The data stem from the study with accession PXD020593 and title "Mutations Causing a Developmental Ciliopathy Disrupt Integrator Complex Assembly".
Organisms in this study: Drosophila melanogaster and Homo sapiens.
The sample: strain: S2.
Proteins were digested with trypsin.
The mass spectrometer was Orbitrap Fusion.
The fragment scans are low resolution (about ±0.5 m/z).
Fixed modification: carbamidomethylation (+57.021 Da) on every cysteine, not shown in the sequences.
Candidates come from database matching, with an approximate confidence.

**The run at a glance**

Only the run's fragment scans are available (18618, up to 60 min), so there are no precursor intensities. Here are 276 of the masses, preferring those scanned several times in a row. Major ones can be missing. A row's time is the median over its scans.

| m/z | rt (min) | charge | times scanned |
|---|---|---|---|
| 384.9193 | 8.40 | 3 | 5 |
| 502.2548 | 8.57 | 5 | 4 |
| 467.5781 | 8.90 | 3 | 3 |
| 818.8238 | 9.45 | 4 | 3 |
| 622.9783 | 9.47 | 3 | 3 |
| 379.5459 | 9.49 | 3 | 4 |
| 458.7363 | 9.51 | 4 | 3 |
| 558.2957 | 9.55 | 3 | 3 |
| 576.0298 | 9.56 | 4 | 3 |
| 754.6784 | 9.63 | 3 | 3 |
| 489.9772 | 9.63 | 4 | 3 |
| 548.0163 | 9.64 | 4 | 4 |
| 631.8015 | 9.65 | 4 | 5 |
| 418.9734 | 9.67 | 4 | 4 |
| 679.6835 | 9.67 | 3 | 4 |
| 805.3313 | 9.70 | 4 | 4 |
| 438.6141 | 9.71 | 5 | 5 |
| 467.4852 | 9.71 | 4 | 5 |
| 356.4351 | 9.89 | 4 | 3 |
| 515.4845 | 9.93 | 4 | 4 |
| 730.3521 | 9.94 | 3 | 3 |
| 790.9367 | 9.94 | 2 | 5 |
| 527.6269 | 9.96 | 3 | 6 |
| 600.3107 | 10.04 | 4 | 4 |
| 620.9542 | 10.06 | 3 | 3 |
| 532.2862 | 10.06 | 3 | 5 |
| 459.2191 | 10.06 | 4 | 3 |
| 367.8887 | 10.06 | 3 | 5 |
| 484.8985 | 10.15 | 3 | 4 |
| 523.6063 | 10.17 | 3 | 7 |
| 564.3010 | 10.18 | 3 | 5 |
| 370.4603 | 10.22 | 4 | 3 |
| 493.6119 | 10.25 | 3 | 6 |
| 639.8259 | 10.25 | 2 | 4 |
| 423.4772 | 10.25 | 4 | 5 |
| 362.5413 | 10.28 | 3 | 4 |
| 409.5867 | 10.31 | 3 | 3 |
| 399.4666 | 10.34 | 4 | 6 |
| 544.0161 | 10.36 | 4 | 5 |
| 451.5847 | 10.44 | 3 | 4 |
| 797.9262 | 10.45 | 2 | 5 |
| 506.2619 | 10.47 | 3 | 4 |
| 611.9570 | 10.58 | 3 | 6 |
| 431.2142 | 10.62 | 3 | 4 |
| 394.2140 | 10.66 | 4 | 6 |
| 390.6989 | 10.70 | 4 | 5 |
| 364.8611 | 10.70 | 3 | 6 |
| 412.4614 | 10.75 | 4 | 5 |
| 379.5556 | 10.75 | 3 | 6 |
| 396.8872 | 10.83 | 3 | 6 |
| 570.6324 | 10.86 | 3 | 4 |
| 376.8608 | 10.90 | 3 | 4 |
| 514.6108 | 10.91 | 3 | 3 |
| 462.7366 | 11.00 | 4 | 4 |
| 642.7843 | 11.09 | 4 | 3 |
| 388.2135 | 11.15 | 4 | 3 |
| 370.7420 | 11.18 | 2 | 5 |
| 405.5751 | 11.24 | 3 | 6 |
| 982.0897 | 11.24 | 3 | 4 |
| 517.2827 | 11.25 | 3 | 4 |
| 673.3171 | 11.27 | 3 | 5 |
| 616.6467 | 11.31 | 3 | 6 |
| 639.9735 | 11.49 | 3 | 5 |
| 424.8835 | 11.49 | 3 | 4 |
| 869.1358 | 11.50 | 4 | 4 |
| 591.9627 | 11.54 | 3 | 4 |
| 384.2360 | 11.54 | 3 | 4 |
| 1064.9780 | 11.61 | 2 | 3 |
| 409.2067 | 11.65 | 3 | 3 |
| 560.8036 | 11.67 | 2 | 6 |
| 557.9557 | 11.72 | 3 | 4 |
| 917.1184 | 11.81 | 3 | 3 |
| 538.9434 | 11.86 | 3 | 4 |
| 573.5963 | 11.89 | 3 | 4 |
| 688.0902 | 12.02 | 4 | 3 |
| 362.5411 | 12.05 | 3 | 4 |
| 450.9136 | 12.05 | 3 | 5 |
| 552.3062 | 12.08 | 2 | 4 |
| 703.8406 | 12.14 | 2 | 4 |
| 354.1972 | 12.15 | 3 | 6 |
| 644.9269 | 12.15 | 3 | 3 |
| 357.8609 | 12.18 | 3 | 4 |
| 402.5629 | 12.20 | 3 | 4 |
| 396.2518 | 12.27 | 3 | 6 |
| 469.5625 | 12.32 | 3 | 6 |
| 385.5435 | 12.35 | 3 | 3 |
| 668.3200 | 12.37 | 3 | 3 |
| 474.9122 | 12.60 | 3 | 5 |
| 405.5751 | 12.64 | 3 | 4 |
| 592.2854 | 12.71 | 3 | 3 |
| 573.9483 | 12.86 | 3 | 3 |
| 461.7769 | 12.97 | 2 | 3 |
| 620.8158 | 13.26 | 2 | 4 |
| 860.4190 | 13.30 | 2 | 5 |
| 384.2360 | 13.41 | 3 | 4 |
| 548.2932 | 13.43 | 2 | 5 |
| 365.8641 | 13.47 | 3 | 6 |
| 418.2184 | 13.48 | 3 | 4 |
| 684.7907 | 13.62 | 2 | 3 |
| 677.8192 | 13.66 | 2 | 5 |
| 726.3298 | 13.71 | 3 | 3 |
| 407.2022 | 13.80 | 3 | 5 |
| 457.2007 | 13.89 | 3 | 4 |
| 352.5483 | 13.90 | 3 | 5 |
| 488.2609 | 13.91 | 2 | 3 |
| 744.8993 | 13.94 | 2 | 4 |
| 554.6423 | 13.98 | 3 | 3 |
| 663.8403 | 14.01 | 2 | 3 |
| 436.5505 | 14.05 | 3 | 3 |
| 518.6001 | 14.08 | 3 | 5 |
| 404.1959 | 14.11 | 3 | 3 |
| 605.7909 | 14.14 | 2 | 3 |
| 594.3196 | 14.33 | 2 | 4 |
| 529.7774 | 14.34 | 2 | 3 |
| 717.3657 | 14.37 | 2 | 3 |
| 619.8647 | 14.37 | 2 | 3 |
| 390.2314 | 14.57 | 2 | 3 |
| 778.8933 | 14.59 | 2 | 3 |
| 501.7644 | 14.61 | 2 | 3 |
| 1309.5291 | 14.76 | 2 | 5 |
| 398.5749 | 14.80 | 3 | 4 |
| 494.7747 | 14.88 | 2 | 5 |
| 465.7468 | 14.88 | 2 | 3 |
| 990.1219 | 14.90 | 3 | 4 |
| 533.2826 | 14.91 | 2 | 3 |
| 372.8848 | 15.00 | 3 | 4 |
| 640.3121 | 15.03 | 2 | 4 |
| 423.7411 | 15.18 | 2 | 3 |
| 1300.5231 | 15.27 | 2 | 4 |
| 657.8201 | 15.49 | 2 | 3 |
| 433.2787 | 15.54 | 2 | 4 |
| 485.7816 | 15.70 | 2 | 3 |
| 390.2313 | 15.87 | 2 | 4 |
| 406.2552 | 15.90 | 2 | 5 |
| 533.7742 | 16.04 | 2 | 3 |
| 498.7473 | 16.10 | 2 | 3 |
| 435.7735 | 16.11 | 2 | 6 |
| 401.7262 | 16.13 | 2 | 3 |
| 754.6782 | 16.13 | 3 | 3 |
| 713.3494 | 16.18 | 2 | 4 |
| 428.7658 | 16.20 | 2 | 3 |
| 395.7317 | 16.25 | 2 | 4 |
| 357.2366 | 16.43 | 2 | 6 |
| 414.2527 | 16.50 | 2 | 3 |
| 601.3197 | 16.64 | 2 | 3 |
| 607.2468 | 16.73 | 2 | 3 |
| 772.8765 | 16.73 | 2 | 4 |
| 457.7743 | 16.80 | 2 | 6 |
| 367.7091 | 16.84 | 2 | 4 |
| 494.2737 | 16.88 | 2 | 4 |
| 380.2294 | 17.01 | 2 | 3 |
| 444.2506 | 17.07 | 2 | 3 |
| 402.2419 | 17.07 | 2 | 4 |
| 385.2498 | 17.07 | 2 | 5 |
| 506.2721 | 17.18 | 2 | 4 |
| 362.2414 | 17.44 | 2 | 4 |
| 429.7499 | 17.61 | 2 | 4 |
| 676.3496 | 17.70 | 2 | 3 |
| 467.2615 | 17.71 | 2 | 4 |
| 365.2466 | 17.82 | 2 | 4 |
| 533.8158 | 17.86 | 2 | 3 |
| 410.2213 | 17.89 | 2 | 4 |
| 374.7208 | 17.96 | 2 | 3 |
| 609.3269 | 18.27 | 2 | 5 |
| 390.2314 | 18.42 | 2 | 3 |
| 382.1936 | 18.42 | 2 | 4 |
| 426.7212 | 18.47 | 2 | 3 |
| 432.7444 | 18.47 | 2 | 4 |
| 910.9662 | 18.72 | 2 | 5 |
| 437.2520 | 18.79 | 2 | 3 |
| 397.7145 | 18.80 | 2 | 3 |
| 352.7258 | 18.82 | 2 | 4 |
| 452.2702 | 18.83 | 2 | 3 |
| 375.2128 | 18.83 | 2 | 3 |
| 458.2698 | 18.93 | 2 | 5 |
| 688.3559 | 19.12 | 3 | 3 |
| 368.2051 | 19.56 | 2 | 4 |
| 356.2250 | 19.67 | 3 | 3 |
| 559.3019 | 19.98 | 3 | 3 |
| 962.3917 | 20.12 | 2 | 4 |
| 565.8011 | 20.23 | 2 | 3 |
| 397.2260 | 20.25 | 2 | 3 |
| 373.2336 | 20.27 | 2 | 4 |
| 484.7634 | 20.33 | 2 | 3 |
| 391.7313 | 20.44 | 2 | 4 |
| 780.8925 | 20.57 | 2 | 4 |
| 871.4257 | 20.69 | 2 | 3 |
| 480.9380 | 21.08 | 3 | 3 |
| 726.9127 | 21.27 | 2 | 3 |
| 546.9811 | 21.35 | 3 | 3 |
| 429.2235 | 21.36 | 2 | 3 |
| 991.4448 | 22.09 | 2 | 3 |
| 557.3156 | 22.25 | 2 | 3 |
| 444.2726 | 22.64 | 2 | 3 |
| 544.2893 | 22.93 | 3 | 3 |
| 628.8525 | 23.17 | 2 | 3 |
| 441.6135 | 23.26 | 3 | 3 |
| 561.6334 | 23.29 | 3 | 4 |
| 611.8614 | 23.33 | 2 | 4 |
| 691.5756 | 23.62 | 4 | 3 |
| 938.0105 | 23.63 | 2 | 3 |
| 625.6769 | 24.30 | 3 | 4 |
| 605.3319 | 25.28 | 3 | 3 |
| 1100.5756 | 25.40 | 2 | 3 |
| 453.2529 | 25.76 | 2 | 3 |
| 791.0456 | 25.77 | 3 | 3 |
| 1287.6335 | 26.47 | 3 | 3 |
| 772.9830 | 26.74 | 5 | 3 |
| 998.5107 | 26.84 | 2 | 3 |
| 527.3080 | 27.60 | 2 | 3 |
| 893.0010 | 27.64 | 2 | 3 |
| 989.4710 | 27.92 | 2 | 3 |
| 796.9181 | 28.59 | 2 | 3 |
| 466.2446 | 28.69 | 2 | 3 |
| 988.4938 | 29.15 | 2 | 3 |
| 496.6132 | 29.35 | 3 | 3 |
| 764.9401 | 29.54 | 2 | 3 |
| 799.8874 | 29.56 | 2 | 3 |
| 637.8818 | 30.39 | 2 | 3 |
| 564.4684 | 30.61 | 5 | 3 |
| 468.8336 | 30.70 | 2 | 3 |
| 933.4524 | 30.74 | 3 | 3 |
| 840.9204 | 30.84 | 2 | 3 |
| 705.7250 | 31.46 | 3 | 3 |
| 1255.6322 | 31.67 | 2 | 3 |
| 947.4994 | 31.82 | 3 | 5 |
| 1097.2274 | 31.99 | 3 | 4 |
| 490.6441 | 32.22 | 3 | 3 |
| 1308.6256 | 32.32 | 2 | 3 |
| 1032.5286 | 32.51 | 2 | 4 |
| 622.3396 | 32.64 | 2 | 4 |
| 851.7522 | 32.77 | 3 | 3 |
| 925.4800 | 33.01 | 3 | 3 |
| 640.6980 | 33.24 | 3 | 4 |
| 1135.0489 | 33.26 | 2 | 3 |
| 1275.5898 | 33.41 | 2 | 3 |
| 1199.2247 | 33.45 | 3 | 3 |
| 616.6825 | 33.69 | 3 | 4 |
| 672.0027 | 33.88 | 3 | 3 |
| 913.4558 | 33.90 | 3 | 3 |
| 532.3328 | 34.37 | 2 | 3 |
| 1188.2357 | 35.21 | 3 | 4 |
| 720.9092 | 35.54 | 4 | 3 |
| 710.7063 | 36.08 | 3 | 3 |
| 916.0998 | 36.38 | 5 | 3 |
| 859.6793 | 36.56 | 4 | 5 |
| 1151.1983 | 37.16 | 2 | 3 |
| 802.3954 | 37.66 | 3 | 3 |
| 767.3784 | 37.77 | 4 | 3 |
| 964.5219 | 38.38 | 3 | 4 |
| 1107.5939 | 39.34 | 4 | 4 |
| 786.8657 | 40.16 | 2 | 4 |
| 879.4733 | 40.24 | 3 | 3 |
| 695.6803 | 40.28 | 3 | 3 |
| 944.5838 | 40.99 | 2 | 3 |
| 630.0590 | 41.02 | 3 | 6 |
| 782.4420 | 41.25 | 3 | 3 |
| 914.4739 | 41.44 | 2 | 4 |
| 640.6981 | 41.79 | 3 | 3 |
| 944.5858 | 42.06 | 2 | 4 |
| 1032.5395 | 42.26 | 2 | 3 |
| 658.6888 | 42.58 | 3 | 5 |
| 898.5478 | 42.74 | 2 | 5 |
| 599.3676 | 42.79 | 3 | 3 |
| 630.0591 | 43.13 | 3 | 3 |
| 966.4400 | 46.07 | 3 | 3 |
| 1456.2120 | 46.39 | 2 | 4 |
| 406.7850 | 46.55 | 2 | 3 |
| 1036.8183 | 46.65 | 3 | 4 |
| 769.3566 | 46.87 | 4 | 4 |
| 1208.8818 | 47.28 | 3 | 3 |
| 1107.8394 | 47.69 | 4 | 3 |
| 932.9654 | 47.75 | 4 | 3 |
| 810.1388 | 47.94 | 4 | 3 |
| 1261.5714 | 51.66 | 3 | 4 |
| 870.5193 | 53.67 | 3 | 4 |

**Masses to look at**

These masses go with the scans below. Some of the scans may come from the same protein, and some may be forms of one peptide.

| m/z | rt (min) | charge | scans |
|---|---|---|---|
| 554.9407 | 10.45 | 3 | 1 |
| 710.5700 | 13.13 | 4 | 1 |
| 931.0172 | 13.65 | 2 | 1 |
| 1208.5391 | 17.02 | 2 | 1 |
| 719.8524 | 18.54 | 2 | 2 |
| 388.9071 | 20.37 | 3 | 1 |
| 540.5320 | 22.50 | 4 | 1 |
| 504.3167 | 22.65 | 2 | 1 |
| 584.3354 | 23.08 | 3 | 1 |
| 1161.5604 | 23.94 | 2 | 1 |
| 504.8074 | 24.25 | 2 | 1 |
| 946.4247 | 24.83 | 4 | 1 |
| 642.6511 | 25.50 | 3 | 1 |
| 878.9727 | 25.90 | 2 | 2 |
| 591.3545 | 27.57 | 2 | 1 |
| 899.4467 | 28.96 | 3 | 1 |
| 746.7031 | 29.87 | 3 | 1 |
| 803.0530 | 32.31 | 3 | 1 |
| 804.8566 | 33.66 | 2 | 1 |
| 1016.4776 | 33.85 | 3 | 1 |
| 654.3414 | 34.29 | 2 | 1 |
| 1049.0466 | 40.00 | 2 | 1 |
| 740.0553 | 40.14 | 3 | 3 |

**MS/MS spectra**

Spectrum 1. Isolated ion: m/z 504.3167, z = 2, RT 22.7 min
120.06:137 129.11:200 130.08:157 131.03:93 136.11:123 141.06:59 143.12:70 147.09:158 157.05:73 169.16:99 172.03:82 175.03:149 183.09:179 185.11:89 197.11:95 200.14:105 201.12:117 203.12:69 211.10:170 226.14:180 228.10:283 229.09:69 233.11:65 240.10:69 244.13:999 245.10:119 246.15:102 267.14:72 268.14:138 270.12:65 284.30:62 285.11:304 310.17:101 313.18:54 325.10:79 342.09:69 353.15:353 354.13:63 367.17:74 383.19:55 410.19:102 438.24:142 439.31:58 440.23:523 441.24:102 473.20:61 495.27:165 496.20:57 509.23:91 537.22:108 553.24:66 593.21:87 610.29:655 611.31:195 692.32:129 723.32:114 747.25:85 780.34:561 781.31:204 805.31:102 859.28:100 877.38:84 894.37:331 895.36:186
Top hit: INGLGLPVPK (99%)
Protein: DnaJ protein homolog 1 (DnaJ-1, Q24133)
Peak assignments: 244.13 = y2, 610.29 = y6, 780.34 = y8, 440.23 = y4, 894.37 = y9, 285.11 = b3, 228.10 = b2, 781.31 = y8 13C, 129.11 = y1-H2O, 611.31 = y6 13C, 895.36 = y9 13C, 226.14 = y2-H2O, 211.10 = b2-NH3, 495.27 = precursor-H2O 2+, 147.09 = y1, 438.24 = b5-NH3, 268.14 = b3-NH3, 723.32 = y7, 200.14 = a2, 441.24 = y4 13C, 325.10 = y3-H2O, 267.14 = b3-H2O, 553.24 = y5, 439.31 = b5-NH3 13C

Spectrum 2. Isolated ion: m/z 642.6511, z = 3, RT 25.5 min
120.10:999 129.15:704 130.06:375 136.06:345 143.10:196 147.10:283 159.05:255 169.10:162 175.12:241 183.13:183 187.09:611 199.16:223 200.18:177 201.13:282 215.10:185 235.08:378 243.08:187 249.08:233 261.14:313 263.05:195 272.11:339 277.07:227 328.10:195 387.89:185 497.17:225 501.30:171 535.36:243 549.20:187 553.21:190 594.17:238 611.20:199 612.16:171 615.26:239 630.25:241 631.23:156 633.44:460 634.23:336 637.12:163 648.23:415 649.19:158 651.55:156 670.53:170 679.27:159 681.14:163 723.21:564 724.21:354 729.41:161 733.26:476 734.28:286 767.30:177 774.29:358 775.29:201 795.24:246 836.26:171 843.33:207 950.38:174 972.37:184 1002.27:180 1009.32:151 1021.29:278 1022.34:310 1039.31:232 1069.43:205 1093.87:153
Top hit: KAFSDVFEDLYNHVNK (99%)
Protein: Ribonucleoside-diphosphate reductase large subunit (RnrL, P48591)
Peak assignments: 120.10 = imm(F), 129.15 = y1-H2O, 648.23 = b6, 774.29 = y6, 136.06 = imm(Y), 261.14 = y2, 147.10 = y1, 795.24 = b7, 630.25 = b6-H2O, 249.08 = y4 2+, 1039.31 = b9, 497.17 = y4, 775.29 = y6 13C, 611.20 = y5, 549.20 = b5, 243.08 = y2-H2O, 387.89 = y6 2+, 1002.27 = y8, 767.30 = a7, 649.19 = b6 13C

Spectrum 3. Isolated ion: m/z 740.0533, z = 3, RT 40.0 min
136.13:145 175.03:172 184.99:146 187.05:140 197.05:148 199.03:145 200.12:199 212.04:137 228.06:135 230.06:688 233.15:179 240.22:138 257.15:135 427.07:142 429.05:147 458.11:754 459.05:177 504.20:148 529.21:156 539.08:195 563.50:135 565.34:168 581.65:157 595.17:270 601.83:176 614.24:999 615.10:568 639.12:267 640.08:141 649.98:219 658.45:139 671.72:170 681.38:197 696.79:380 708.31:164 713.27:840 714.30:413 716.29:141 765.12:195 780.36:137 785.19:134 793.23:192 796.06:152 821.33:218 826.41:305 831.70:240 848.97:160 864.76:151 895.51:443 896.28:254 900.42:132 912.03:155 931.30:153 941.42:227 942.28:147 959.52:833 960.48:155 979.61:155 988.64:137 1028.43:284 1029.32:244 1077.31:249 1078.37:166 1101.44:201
Top hit: no reliable match

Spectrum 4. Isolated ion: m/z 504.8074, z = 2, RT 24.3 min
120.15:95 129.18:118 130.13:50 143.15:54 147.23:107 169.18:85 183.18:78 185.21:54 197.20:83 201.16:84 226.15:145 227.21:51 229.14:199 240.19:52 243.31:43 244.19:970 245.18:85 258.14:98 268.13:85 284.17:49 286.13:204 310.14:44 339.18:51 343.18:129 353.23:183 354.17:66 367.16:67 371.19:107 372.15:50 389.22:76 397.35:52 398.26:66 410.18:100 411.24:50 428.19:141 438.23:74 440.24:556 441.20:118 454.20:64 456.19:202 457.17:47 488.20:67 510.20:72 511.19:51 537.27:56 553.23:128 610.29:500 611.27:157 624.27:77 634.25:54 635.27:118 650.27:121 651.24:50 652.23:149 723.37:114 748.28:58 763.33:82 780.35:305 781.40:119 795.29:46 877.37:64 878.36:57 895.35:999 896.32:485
Against scan 1, this peptide measures about 0.98 Da heavier. The peaks in common include that scan's y1, y2, y4, y5, y6, y7 and y8.
Top hit: IN[Deamidated]GLGLPVPK (99%)
Protein: DnaJ protein homolog 1 (DnaJ-1, Q24133)
Peak assignments: 895.35 = y9, 244.19 = y2, 440.24 = y4, 610.29 = y6, 896.32 = y9 13C, 780.35 = y8, 286.13 = b3, 456.19 = b5, 229.14 = b2, 611.27 = y6 13C, 226.15 = y2-H2O, 428.19 = a5, 343.18 = y3, 553.23 = y5, 781.40 = y8 13C, 441.20 = y4 13C, 129.18 = y1-H2O, 723.37 = y7, 147.23 = y1, 371.19 = a4, 258.14 = a3, 268.13 = b3-H2O, 201.16 = a2, 763.33 = y8-NH3, 438.23 = b5-H2O, 748.28 = b8-NH3, 457.17 = b5 13C

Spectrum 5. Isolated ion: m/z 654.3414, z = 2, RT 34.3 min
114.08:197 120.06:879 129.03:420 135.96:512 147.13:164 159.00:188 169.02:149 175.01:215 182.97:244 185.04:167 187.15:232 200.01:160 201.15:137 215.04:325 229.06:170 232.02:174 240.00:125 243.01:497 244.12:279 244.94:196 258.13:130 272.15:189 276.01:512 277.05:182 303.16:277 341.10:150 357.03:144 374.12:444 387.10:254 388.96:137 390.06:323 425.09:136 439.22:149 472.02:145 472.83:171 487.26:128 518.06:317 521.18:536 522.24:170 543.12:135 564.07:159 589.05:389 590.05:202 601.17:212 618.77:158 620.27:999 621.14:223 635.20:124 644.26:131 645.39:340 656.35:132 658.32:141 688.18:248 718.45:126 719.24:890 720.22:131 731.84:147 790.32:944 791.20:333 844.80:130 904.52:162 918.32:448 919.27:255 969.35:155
Top hit: [Acetyl]-AEFQAVVFAAGR (99%)
Protein: Translation initiation factor eIF2B subunit gamma (eIF2B-gamma-RA, Q95SC4)
Peak assignments: 620.27 = y6, 790.32 = y8, 719.24 = y7, 120.06 = imm(F), 521.18 = y5, 243.01 = b2, 918.32 = y9, 374.12 = y4, 589.05 = b5, 645.39 = precursor-H2O 2+, 791.20 = y8 13C, 215.04 = a2, 390.06 = b3, 518.06 = b4, 303.16 = y3, 919.27 = y9 13C, 688.18 = b6, 621.14 = y6 13C, 175.01 = y1, 590.05 = b5 13C, 114.08 = b1, 232.02 = y2, 522.24 = y5 13C, 357.03 = y4-NH3, 720.22 = y7 13C

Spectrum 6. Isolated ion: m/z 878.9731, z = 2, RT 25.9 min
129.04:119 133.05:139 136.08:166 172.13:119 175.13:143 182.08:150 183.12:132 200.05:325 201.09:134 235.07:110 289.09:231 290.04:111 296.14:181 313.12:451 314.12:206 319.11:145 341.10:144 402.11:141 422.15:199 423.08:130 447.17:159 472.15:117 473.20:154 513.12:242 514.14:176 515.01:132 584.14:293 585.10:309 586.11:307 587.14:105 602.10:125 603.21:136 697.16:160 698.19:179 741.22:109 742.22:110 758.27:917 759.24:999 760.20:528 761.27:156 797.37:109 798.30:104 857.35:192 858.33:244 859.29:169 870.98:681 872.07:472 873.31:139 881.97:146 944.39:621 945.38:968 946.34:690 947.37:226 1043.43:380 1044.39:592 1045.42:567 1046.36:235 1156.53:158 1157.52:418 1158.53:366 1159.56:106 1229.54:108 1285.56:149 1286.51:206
Top hit: QALCGALVSVPTLQGSR (99%)
Protein: DnaJ protein homolog 1 (DnaJ-1, Q24133)
Peak assignments: 758.27 = y7, 944.39 = y9, 313.12 = b3, 1043.43 = y10, 200.05 = b2, 584.14 = b6-NH3, 513.12 = b5-NH3, 857.35 = y8, 296.14 = b3-NH3, 697.16 = b7-NH3, 447.17 = y4, 1156.53 = y11, 473.20 = b4, 182.08 = b2-H2O, 319.11 = y3, 175.13 = y1, 172.13 = a2, 741.22 = y7-NH3

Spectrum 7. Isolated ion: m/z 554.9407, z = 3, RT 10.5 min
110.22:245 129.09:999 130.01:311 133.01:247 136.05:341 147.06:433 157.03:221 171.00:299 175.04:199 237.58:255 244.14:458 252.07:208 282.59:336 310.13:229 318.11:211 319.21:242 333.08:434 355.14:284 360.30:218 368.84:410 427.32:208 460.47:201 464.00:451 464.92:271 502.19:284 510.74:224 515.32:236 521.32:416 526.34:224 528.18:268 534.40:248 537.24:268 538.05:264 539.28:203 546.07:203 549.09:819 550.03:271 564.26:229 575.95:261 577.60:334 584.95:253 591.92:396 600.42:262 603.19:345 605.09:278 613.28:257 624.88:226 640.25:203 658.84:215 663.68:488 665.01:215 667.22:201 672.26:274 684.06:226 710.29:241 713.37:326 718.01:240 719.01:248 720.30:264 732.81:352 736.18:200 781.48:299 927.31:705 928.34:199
Top hit: TPSQNHAPSAAVEEPK (99%)
Protein: Protein encore (enc, Q8MSX1)
Peak assignments: 129.09 = y1-H2O, 549.09 = precursor-H2O 3+, 927.31 = y9, 244.14 = y2, 464.00 = y9 2+, 333.08 = b6 2+, 147.06 = y1, 521.32 = y15 3+, 368.84 = b7 2+, 732.81 = y14 2+, 171.00 = a2, 781.48 = y15 2+, 502.19 = y4, 355.14 = y3-H2O, 672.26 = y6, 528.18 = b5, 710.29 = b14 2+, 928.34 = y9 13C

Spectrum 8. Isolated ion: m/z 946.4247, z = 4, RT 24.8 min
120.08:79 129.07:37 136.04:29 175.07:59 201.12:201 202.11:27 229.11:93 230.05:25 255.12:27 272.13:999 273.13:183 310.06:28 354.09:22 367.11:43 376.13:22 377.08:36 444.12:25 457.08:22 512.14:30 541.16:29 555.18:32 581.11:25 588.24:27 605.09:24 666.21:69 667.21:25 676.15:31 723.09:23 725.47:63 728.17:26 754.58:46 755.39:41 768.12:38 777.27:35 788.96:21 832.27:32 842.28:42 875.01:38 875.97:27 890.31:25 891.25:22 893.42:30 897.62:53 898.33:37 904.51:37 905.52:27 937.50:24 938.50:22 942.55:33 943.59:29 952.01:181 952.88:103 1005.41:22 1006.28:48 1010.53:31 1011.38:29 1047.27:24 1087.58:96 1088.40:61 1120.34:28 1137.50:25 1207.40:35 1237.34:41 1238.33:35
Top hit: DIFDNYGEDGLKGGQPGPDGGGQPGAYTYQFHGDPR (90%)
Protein: DnaJ protein homolog 1 (DnaJ-1, Q24133)
Peak assignments: 272.13 = y2, 201.12 = a2, 1087.58 = y21 2+, 229.11 = b2, 120.08 = imm(F), 175.07 = y1, 1010.53 = y19 2+, 136.04 = imm(Y), 1120.34 = y9, 588.24 = b5-NH3, 255.12 = y2-NH3, 728.17 = y6, 581.11 = y5, 444.12 = y4, 605.09 = b5, 376.13 = b3

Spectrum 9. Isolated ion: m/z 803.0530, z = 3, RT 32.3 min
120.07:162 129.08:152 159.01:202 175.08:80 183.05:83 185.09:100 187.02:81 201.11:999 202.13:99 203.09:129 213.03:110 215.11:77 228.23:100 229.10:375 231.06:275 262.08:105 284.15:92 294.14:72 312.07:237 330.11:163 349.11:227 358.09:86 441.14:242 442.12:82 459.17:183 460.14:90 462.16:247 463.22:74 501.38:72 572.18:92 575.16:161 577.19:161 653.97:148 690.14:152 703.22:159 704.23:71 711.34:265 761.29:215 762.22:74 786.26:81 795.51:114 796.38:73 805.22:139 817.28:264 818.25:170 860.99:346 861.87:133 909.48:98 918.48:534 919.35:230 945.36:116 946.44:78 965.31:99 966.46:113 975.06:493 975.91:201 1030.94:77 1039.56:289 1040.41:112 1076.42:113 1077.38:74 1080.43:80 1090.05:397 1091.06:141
Top hit: DLTELDLWDDDMKNQIISSR (99%)
Protein: Ribonucleoside-diphosphate reductase large subunit (RnrL, P48591)
Peak assignments: 201.11 = a2, 918.48 = y15 2+, 975.06 = y16 2+, 1090.05 = y18 2+, 229.10 = b2, 860.99 = y14 2+, 1039.56 = y17 2+, 711.34 = y12 2+, 817.28 = y7, 462.16 = y4, 441.14 = b4-H2O, 312.07 = b3-H2O, 349.11 = y3, 159.01 = imm(W), 459.17 = b4, 818.25 = y7 13C, 330.11 = b3, 575.16 = y5, 703.22 = y6, 653.97 = y11 2+, 945.36 = y8, 1076.42 = y9, 262.08 = y2, 572.18 = b5, 442.12 = b4-H2O 13C, 175.08 = y1, 946.44 = y8 13C, 1077.38 = y9 13C, 463.22 = y4 13C, 704.23 = y6 13C

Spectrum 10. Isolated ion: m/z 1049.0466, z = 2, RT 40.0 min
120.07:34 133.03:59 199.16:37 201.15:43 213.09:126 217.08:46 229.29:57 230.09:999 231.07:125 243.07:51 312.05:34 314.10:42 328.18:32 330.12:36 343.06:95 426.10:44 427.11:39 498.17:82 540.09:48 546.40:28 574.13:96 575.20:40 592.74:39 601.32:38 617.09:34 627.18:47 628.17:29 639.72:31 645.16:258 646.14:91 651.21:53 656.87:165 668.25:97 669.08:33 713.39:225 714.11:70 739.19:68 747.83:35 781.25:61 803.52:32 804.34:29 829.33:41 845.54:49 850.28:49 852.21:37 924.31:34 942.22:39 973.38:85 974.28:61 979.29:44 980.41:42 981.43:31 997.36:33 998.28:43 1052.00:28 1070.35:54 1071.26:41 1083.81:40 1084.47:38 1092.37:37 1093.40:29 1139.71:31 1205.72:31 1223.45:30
Top hit: FPDTLAPSLQNQLSELLPN (90%)
Protein: DnaJ protein homolog 1 (DnaJ-1, Q24133)
Peak assignments: 230.09 = y2, 645.16 = b6, 213.09 = y2-NH3, 574.13 = b5, 343.06 = y3, 646.14 = b6 13C, 714.11 = a7, 133.03 = y1, 1070.35 = b10, 627.18 = b6-H2O, 217.08 = a2, 1071.26 = b10 13C, 829.33 = b8, 575.20 = b5 13C, 942.22 = b9, 617.09 = a6, 924.31 = b9-H2O

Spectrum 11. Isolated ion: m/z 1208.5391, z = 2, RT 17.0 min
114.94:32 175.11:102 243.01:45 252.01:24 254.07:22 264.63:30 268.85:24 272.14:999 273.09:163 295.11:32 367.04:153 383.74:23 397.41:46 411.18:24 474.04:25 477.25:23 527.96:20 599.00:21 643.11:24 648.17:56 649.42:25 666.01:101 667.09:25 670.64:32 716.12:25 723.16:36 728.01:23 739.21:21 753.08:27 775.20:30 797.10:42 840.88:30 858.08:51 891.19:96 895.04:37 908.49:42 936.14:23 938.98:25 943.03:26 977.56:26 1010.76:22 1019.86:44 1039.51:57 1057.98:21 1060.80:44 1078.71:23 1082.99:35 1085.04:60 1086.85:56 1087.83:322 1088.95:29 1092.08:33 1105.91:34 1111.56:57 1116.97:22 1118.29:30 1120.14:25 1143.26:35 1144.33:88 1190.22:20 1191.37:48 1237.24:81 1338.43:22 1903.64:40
Relative to scan 8, this peptide measures about 1366.61 Da lighter. Recurring here: that scan's y1, y2 and y21 2+.
Top hit: GGQPGPDGGGQPGAYTYQFHGDPR (90%)
Protein: DnaJ protein homolog 1 (DnaJ-1, Q24133)
Peak assignments: 272.14 = y2, 1087.83 = y21 2+, 175.11 = y1, 666.01 = b8, 891.19 = b11-NH3, 648.17 = b8-H2O, 243.01 = b3, 908.49 = b11, 723.16 = b9, 114.94 = b2, 649.42 = b8-NH3, 667.09 = b8 13C, 477.25 = b6-NH3, 254.07 = y2-H2O

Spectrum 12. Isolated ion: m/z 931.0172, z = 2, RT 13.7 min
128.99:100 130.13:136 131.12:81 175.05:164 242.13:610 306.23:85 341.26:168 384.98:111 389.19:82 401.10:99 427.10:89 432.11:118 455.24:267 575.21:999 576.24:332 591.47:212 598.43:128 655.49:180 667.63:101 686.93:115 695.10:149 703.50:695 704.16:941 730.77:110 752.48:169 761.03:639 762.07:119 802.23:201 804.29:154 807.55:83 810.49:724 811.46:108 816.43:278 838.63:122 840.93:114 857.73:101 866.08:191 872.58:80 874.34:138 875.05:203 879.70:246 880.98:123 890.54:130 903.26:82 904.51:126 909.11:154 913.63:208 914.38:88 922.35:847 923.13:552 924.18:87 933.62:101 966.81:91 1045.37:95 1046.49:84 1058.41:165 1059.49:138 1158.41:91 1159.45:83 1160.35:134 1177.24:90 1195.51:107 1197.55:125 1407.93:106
Top hit: IQVNPNHEIIKPTTTR (99%)
Protein: DnaJ protein homolog 1 (DnaJ-1, Q24133)
Peak assignments: 575.21 = y5, 704.16 = y12 2+, 922.35 = precursor-H2O 2+, 810.49 = y14 2+, 703.50 = y6, 761.03 = y13 2+, 242.13 = b2, 576.24 = y5 13C, 816.43 = y7, 455.24 = b4, 655.49 = y11 2+, 341.26 = b3, 175.05 = y1, 874.34 = y15 2+, 598.43 = y10 2+, 1195.51 = y10, 1045.37 = b9, 914.38 = b8-H2O

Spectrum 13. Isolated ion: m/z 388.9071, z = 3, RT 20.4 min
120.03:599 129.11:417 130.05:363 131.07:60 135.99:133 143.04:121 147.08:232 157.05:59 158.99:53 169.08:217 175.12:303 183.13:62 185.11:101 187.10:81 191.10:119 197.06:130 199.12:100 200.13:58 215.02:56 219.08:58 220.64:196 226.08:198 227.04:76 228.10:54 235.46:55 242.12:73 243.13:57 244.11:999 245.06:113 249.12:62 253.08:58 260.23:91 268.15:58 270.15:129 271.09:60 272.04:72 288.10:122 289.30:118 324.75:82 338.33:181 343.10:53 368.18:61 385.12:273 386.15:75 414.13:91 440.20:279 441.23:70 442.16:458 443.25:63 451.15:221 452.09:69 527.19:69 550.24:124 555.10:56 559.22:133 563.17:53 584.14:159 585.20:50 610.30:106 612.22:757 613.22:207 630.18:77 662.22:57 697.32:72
Against scan 4, the neutral mass is about 156.10 Da heavier. Recurring here: that scan's y1, y2, y3, y4 and y6. Moved by the same mass: that scan's b2 to 385.12 (b3 here), b3 to 442.16 (b4 here), b5 to 612.22 (b6 here).
Top hit: RIN[Deamidated]GLGLPVPK (98%)
Protein: DnaJ protein homolog 1 (DnaJ-1, Q24133)
Peak assignments: 244.11 = y2, 612.22 = b6, 442.16 = b4, 129.11 = a1 or y1-H2O, 440.20 = y4, 385.12 = b3, 147.08 = y1, 613.22 = b6 13C, 226.08 = y2-H2O, 220.64 = y4 2+, 270.15 = b2, 610.30 = y6, 414.13 = a4, 386.15 = b3 13C, 242.12 = a2, 441.23 = y4 13C, 443.25 = b4 13C, 253.08 = b2-NH3, 343.10 = y3

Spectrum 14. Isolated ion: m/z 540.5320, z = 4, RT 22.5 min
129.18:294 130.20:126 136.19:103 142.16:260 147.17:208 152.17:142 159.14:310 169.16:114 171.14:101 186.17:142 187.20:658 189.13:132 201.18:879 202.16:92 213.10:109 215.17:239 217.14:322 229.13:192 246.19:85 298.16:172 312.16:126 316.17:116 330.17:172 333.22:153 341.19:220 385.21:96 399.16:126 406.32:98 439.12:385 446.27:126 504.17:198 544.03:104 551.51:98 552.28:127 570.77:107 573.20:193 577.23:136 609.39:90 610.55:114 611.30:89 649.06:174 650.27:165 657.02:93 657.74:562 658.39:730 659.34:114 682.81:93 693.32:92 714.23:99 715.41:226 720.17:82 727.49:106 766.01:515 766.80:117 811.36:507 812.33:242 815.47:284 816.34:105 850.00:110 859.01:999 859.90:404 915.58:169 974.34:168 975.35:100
Top hit: LTDISVTDPDKYPHMLSVK (99%)
Protein: U6 snRNA-associated Sm-like protein LSm2 (Dmel\CG10418, Q9VTW6)
Peak assignments: 859.01 = y15 2+, 187.20 = a2, 657.74 = y11 2+, 766.01 = y13 2+, 811.36 = y7, 439.12 = y11 3+, 129.18 = y1-H2O, 815.47 = y14 2+, 812.33 = y7 13C, 215.17 = b2, 715.41 = y12 2+, 147.17 = y1, 573.20 = y15 3+, 229.13 = y2-NH3, 330.17 = b3, 915.58 = y16 2+, 974.34 = y8, 333.22 = y3, 577.23 = y5, 552.28 = y9 2+, 312.16 = b3-H2O, 446.27 = y4, 316.17 = y3-NH3, 136.19 = imm(Y), 975.35 = y8 13C, 714.23 = y6 or b13-H2O 2+, 609.39 = y10 2+, 246.19 = y2

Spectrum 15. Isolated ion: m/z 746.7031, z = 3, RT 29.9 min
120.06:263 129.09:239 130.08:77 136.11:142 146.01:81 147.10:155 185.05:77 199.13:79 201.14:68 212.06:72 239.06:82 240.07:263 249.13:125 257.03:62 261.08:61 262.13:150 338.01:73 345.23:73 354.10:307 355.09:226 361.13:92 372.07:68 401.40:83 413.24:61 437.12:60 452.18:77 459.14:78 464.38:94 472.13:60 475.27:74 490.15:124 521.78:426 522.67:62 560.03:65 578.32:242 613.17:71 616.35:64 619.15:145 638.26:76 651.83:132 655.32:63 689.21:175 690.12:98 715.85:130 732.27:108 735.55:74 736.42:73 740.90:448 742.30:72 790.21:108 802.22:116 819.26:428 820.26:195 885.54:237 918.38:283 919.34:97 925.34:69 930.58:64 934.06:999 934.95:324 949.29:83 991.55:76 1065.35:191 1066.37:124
Top hit: QQDPPIEHDLFVSLEEVDK (99%)
Protein: DnaJ protein homolog 1 (DnaJ-1, Q24133)
Peak assignments: 934.06 = y16 2+, 740.90 = precursor-H2O 3+, 819.26 = y7, 521.78 = b9-H2O 2+, 354.10 = b3-H2O, 918.38 = y8, 120.06 = imm(F), 240.07 = b2-NH3, 578.32 = b10-H2O 2+, 129.09 = y1-H2O or b2 2+, 885.54 = y15 2+, 820.26 = y7 13C, 1065.35 = y9, 147.10 = y1, 262.13 = y2, 619.15 = y5, 651.83 = b11-H2O 2+, 715.85 = y12 2+, 1066.37 = y9 13C, 490.15 = y4, 790.21 = b7-H2O, 732.27 = y6, 919.34 = y8 13C, 361.13 = y3, 239.06 = b2-H2O, 452.18 = b4-NH3, 638.26 = y11-H2O 2+, 991.55 = y17 2+, 372.07 = b3, 257.03 = b2, 472.13 = y4-H2O

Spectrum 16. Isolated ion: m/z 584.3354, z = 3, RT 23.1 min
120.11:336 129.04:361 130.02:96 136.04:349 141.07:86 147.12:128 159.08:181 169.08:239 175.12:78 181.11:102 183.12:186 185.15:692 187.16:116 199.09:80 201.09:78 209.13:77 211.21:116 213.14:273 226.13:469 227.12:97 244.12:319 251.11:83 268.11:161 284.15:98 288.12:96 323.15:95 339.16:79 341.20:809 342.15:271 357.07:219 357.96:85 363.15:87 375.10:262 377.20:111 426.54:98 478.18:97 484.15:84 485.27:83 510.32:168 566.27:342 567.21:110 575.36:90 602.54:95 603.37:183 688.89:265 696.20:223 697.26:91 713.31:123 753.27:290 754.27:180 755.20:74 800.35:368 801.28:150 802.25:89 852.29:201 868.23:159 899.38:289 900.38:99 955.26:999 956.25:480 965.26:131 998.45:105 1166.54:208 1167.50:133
Top hit: DKMPLPAVVSFPKPPK (99%)
Protein: Metastasis-associated protein MTA3 (MTA1-like, A0A0B4KG70)
Peak assignments: 341.20 = y3, 226.13 = y2-H2O or b2-H2O, 800.35 = y7, 129.04 = y1-H2O, 566.27 = y5, 120.11 = imm(F), 244.12 = y2 or b2, 753.27 = b7, 899.38 = y8, 688.89 = y13 2+, 375.10 = b3, 1166.54 = y11, 852.29 = b8, 754.27 = b7 13C, 801.28 = y7 13C, 1167.50 = y11 13C, 147.12 = y1, 713.31 = y6, 377.20 = b7 2+, 998.45 = y9, 900.38 = y8 13C, 426.54 = b8 2+, 323.15 = y3-H2O

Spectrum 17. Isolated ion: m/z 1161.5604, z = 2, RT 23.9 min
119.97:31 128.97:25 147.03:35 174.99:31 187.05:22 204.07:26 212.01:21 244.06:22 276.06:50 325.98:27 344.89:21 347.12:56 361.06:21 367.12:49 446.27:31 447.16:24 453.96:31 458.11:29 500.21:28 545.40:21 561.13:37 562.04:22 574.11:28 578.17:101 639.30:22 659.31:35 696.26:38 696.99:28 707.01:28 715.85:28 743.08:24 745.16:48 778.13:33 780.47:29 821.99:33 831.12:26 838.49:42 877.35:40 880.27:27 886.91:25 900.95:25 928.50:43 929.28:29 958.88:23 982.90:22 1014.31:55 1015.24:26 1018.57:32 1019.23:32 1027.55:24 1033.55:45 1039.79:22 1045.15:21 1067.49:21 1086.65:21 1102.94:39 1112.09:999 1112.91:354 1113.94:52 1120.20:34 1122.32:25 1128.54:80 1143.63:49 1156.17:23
Top hit: GAFIDQSQSFNIHVAEPNYGK (90%)
Protein: Ribonucleoside-diphosphate reductase large subunit (RnrL, P48591)
Peak assignments: 578.17 = y5, 276.06 = b3, 367.12 = y3, 877.35 = y8, 147.03 = y1, 119.97 = imm(F), 204.07 = y2, 187.05 = y2-NH3, 361.06 = a4

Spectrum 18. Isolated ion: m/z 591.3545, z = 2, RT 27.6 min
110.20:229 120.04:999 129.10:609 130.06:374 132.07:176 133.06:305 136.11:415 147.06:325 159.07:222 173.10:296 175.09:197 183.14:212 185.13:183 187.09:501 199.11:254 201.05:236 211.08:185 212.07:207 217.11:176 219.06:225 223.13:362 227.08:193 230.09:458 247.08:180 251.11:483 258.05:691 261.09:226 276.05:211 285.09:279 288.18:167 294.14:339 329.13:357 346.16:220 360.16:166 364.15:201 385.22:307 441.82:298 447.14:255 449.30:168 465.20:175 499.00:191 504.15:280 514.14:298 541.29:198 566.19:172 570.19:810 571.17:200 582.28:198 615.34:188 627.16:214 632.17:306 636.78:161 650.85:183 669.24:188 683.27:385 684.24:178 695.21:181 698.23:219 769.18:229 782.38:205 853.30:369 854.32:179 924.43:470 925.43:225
Top hit: AWAAVLPLVNK (99%)
Protein: GH09096p (cyri, Q7K1H0)
Peak assignments: 570.19 = y5, 258.05 = b2, 129.10 = y1-H2O, 924.43 = y9, 230.09 = a2, 683.27 = y6, 853.30 = y8, 329.13 = b3, 147.06 = y1, 261.09 = y2, 925.43 = y9 13C, 159.07 = imm(W), 782.38 = y7, 571.17 = y5 13C, 582.28 = precursor-H2O 2+, 499.00 = b5, 854.32 = y8 13C, 684.24 = y6 13C, 360.16 = y3

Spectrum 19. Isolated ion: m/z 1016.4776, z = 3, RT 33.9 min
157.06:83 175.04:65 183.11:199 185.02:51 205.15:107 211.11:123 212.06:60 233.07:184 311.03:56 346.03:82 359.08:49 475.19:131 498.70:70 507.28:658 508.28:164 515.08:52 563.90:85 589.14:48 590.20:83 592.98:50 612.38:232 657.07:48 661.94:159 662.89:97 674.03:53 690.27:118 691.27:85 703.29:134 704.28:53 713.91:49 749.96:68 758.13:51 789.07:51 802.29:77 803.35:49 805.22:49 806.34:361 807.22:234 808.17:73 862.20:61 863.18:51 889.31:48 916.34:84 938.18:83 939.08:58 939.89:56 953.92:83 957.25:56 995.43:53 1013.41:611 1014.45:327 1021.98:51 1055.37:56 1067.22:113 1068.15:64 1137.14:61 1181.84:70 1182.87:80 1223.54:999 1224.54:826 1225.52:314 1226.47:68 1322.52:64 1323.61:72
Top hit: no peptide assigned

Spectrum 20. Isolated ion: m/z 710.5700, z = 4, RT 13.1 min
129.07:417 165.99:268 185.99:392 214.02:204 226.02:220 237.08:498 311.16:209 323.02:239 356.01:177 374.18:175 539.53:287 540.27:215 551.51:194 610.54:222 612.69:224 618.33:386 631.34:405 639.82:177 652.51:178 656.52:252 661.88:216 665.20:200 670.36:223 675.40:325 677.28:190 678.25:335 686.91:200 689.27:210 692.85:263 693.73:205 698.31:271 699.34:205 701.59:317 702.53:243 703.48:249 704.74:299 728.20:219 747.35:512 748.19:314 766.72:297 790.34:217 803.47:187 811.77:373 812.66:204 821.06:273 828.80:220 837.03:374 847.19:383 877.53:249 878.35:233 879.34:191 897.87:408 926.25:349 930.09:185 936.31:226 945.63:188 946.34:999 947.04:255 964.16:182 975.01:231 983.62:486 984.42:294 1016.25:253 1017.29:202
Top hit: QGAVSMN[Deamidated]GQNGTAEGSPQKYEEDRER (50%) / QGAVSMNGQN[Deamidated]GTAEGSPQKYEEDRER (35%)
Protein: Ribonucleoside-diphosphate reductase large subunit (RnrL, P48591)
Peak assignments, assuming the first: 747.35 = y12 2+, 983.62 = y17 2+, 897.87 = y15 2+, 185.99 = b2, 618.33 = y16 3+, 847.19 = y14 2+, 811.77 = y13 2+, 926.25 = y16 2+, 675.40 = y10 2+, 689.27 = b7, 356.01 = b4

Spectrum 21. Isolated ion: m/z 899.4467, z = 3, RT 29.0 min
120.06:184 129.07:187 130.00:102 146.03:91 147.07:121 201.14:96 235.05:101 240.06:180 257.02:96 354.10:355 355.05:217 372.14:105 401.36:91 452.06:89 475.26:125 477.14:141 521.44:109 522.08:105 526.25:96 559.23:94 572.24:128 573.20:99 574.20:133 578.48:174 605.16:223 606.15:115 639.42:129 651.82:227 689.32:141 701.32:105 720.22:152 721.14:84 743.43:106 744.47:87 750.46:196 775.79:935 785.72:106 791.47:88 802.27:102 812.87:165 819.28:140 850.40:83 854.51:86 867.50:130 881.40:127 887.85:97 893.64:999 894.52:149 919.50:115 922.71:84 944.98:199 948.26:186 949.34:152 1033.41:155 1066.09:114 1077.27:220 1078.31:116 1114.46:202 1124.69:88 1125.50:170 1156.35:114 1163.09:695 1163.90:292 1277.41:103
Compared with scan 15, the neutral mass is about 458.23 Da heavier. The peaks in common include that scan's b2, b3 and y1. Moved by the same mass: that scan's y2 to 720.22 (y6 here), y3 to 819.28 (y7 here), y4 to 948.26 (y8 here), y5 to 1077.27 (y9 here), y7 to 1277.41 (y11 here).
Top hit: QQDPPIEHDLFVSLEEVDKGCIK (99%)
Protein: DnaJ protein homolog 1 (DnaJ-1, Q24133)
Peak assignments: 893.64 = precursor-H2O 3+, 775.79 = y20 3+, 1163.09 = y20 2+, 354.10 = b3-H2O, 651.82 = b11-H2O 2+, 605.16 = y5, 1077.27 = y9, 1114.46 = y19 2+, 944.98 = y16 2+, 948.26 = y8, 120.06 = imm(F), 720.22 = y6, 477.14 = y4, 819.28 = y7, 639.42 = y11 2+, 147.07 = y1, 1078.31 = y9 13C, 606.15 = y5 13C, 1066.09 = y18 2+, 1156.35 = b10-NH3, 743.43 = y19 3+, 372.14 = b3, 701.32 = b12-H2O 2+, 1277.41 = y11, 257.02 = b2, 452.06 = b4-NH3, 721.14 = y6 13C

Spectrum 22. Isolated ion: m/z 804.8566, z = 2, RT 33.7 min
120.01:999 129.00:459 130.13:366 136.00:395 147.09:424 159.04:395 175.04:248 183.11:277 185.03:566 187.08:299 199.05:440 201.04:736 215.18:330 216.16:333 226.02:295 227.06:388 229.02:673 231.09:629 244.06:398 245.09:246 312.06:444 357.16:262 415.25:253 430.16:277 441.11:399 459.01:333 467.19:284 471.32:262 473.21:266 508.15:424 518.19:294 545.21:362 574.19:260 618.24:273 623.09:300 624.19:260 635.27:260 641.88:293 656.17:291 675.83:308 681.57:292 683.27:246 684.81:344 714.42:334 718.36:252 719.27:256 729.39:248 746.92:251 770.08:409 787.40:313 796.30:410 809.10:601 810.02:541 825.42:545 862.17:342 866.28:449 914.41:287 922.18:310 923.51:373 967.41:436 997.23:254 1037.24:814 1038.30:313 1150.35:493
Against scan 9, the neutral mass is about 798.44 Da lighter. Recurring here: scan 9's b2 and b4. Shifted by that mass: that scan's y8 to 147.09 (y1 here).
Top hit: DLTELDLWDDDMK (99%)
Protein: Ribonucleoside-diphosphate reductase large subunit (RnrL, P48591)
Peak assignments: 1037.24 = y8, 201.04 = a2, 229.02 = b2, 809.10 = y6, 1150.35 = y9, 129.00 = y1-H2O, 312.06 = b3-H2O, 147.09 = y1, 508.15 = y4, 441.11 = b4-H2O, 159.04 = imm(W), 459.01 = b4, 1038.30 = y8 13C, 922.18 = y7, 623.09 = y5

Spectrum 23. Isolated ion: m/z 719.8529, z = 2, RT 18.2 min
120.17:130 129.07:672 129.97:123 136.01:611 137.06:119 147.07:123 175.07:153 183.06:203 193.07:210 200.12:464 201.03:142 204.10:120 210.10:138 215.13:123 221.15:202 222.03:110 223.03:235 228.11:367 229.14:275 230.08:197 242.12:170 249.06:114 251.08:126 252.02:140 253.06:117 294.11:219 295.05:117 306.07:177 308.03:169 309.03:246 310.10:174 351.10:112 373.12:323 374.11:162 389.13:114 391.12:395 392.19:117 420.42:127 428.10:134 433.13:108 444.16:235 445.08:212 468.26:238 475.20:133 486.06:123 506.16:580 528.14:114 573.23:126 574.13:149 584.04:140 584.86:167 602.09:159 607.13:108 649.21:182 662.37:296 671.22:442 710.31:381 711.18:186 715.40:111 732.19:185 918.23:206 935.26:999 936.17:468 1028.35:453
Top hit: QVYIPQYNNN[Deamidated]GK (85%) / QVYIPQYNN[Deamidated]NGK (10%)
Localization is not certain.
Protein: Metastasis-associated protein MTA3 (MTA1-like, A0A0B4KG70)
Peak assignments, assuming the first: 935.26 = y8, 129.07 = y1-H2O, 136.01 = imm(Y), 936.17 = y8 13C, 200.12 = a2, 391.12 = b3, 710.31 = y6, 228.11 = b2, 373.12 = b3-H2O, 468.26 = y8 2+, 711.18 = y6 13C, 210.10 = b2-H2O, 573.23 = a5, 147.07 = y1, 204.10 = y2, 392.19 = b3 13C, 433.13 = y4

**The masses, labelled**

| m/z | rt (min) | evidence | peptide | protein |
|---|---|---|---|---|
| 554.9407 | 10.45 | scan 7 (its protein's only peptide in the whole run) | TPSQNHAPSAAVEEPK | enc (rests on one peptide) |
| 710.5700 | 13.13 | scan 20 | QGAVSMN[Deamidated]GQNGTAEGSPQKYEEDRER (uncertain) | RnrL |
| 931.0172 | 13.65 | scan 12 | IQVNPNHEIIKPTTTR | DnaJ-1 |
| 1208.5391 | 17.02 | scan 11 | GGQPGPDGGGQPGAYTYQFHGDPR | DnaJ-1 |
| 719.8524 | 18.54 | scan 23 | QVYIPQYNNN[Deamidated]GK (site uncertain) | MTA1-like |
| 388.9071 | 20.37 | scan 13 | RIN[Deamidated]GLGLPVPK | DnaJ-1 |
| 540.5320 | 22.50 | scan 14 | LTDISVTDPDKYPHMLSVK | U6 snRNA-associated Sm-like protein LSm2 (Q9VTW6) |
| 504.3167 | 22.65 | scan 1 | INGLGLPVPK | DnaJ-1 |
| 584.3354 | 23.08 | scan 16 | DKMPLPAVVSFPKPPK | MTA1-like |
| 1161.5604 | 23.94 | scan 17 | GAFIDQSQSFNIHVAEPNYGK | RnrL |
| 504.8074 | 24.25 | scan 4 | IN[Deamidated]GLGLPVPK | DnaJ-1 |
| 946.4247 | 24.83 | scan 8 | DIFDNYGEDGLKGGQPGPDGGGQPGAYTYQFHGDPR | DnaJ-1 |
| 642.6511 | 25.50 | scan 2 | KAFSDVFEDLYNHVNK | RnrL |
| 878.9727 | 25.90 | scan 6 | QALCGALVSVPTLQGSR | DnaJ-1 |
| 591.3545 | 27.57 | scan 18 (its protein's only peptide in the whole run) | AWAAVLPLVNK | cyri (rests on one peptide) |
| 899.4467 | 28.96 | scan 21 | QQDPPIEHDLFVSLEEVDKGCIK | DnaJ-1 |
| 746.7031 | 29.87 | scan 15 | QQDPPIEHDLFVSLEEVDK | DnaJ-1 |
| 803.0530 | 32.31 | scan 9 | DLTELDLWDDDMKNQIISSR | RnrL |
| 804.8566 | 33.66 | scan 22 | DLTELDLWDDDMK | RnrL |
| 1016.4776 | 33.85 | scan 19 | unknown | - |
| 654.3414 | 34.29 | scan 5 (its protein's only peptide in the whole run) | [Acetyl]-AEFQAVVFAAGR | eIF2B-gamma-RA (rests on one peptide) |
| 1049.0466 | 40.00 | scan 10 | FPDTLAPSLQNQLSELLPN | DnaJ-1 |
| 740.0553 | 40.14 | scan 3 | unknown | - |

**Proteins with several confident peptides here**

- Scans 1, 4, 6, 8, 10, 11, 12, 13, 15 and 21: 9 peptides of DnaJ protein homolog 1 (DnaJ-1, Q24133). These scans cover residues 62-97, 154-176, 257-300 and 316-334 of its 334 residues.
- Scans 2, 9, 17, 20 and 22: 5 peptides of Ribonucleoside-diphosphate reductase large subunit (RnrL, P48591). These scans cover residues 103-118, 655-674, 710-730 and 767-792 of its 812 residues.
- Scans 16 and 23: 2 peptides of Metastasis-associated protein MTA3 (MTA1-like, A0A0B4KG70). These scans cover residues 418-429 and 687-702 of its 922 residues.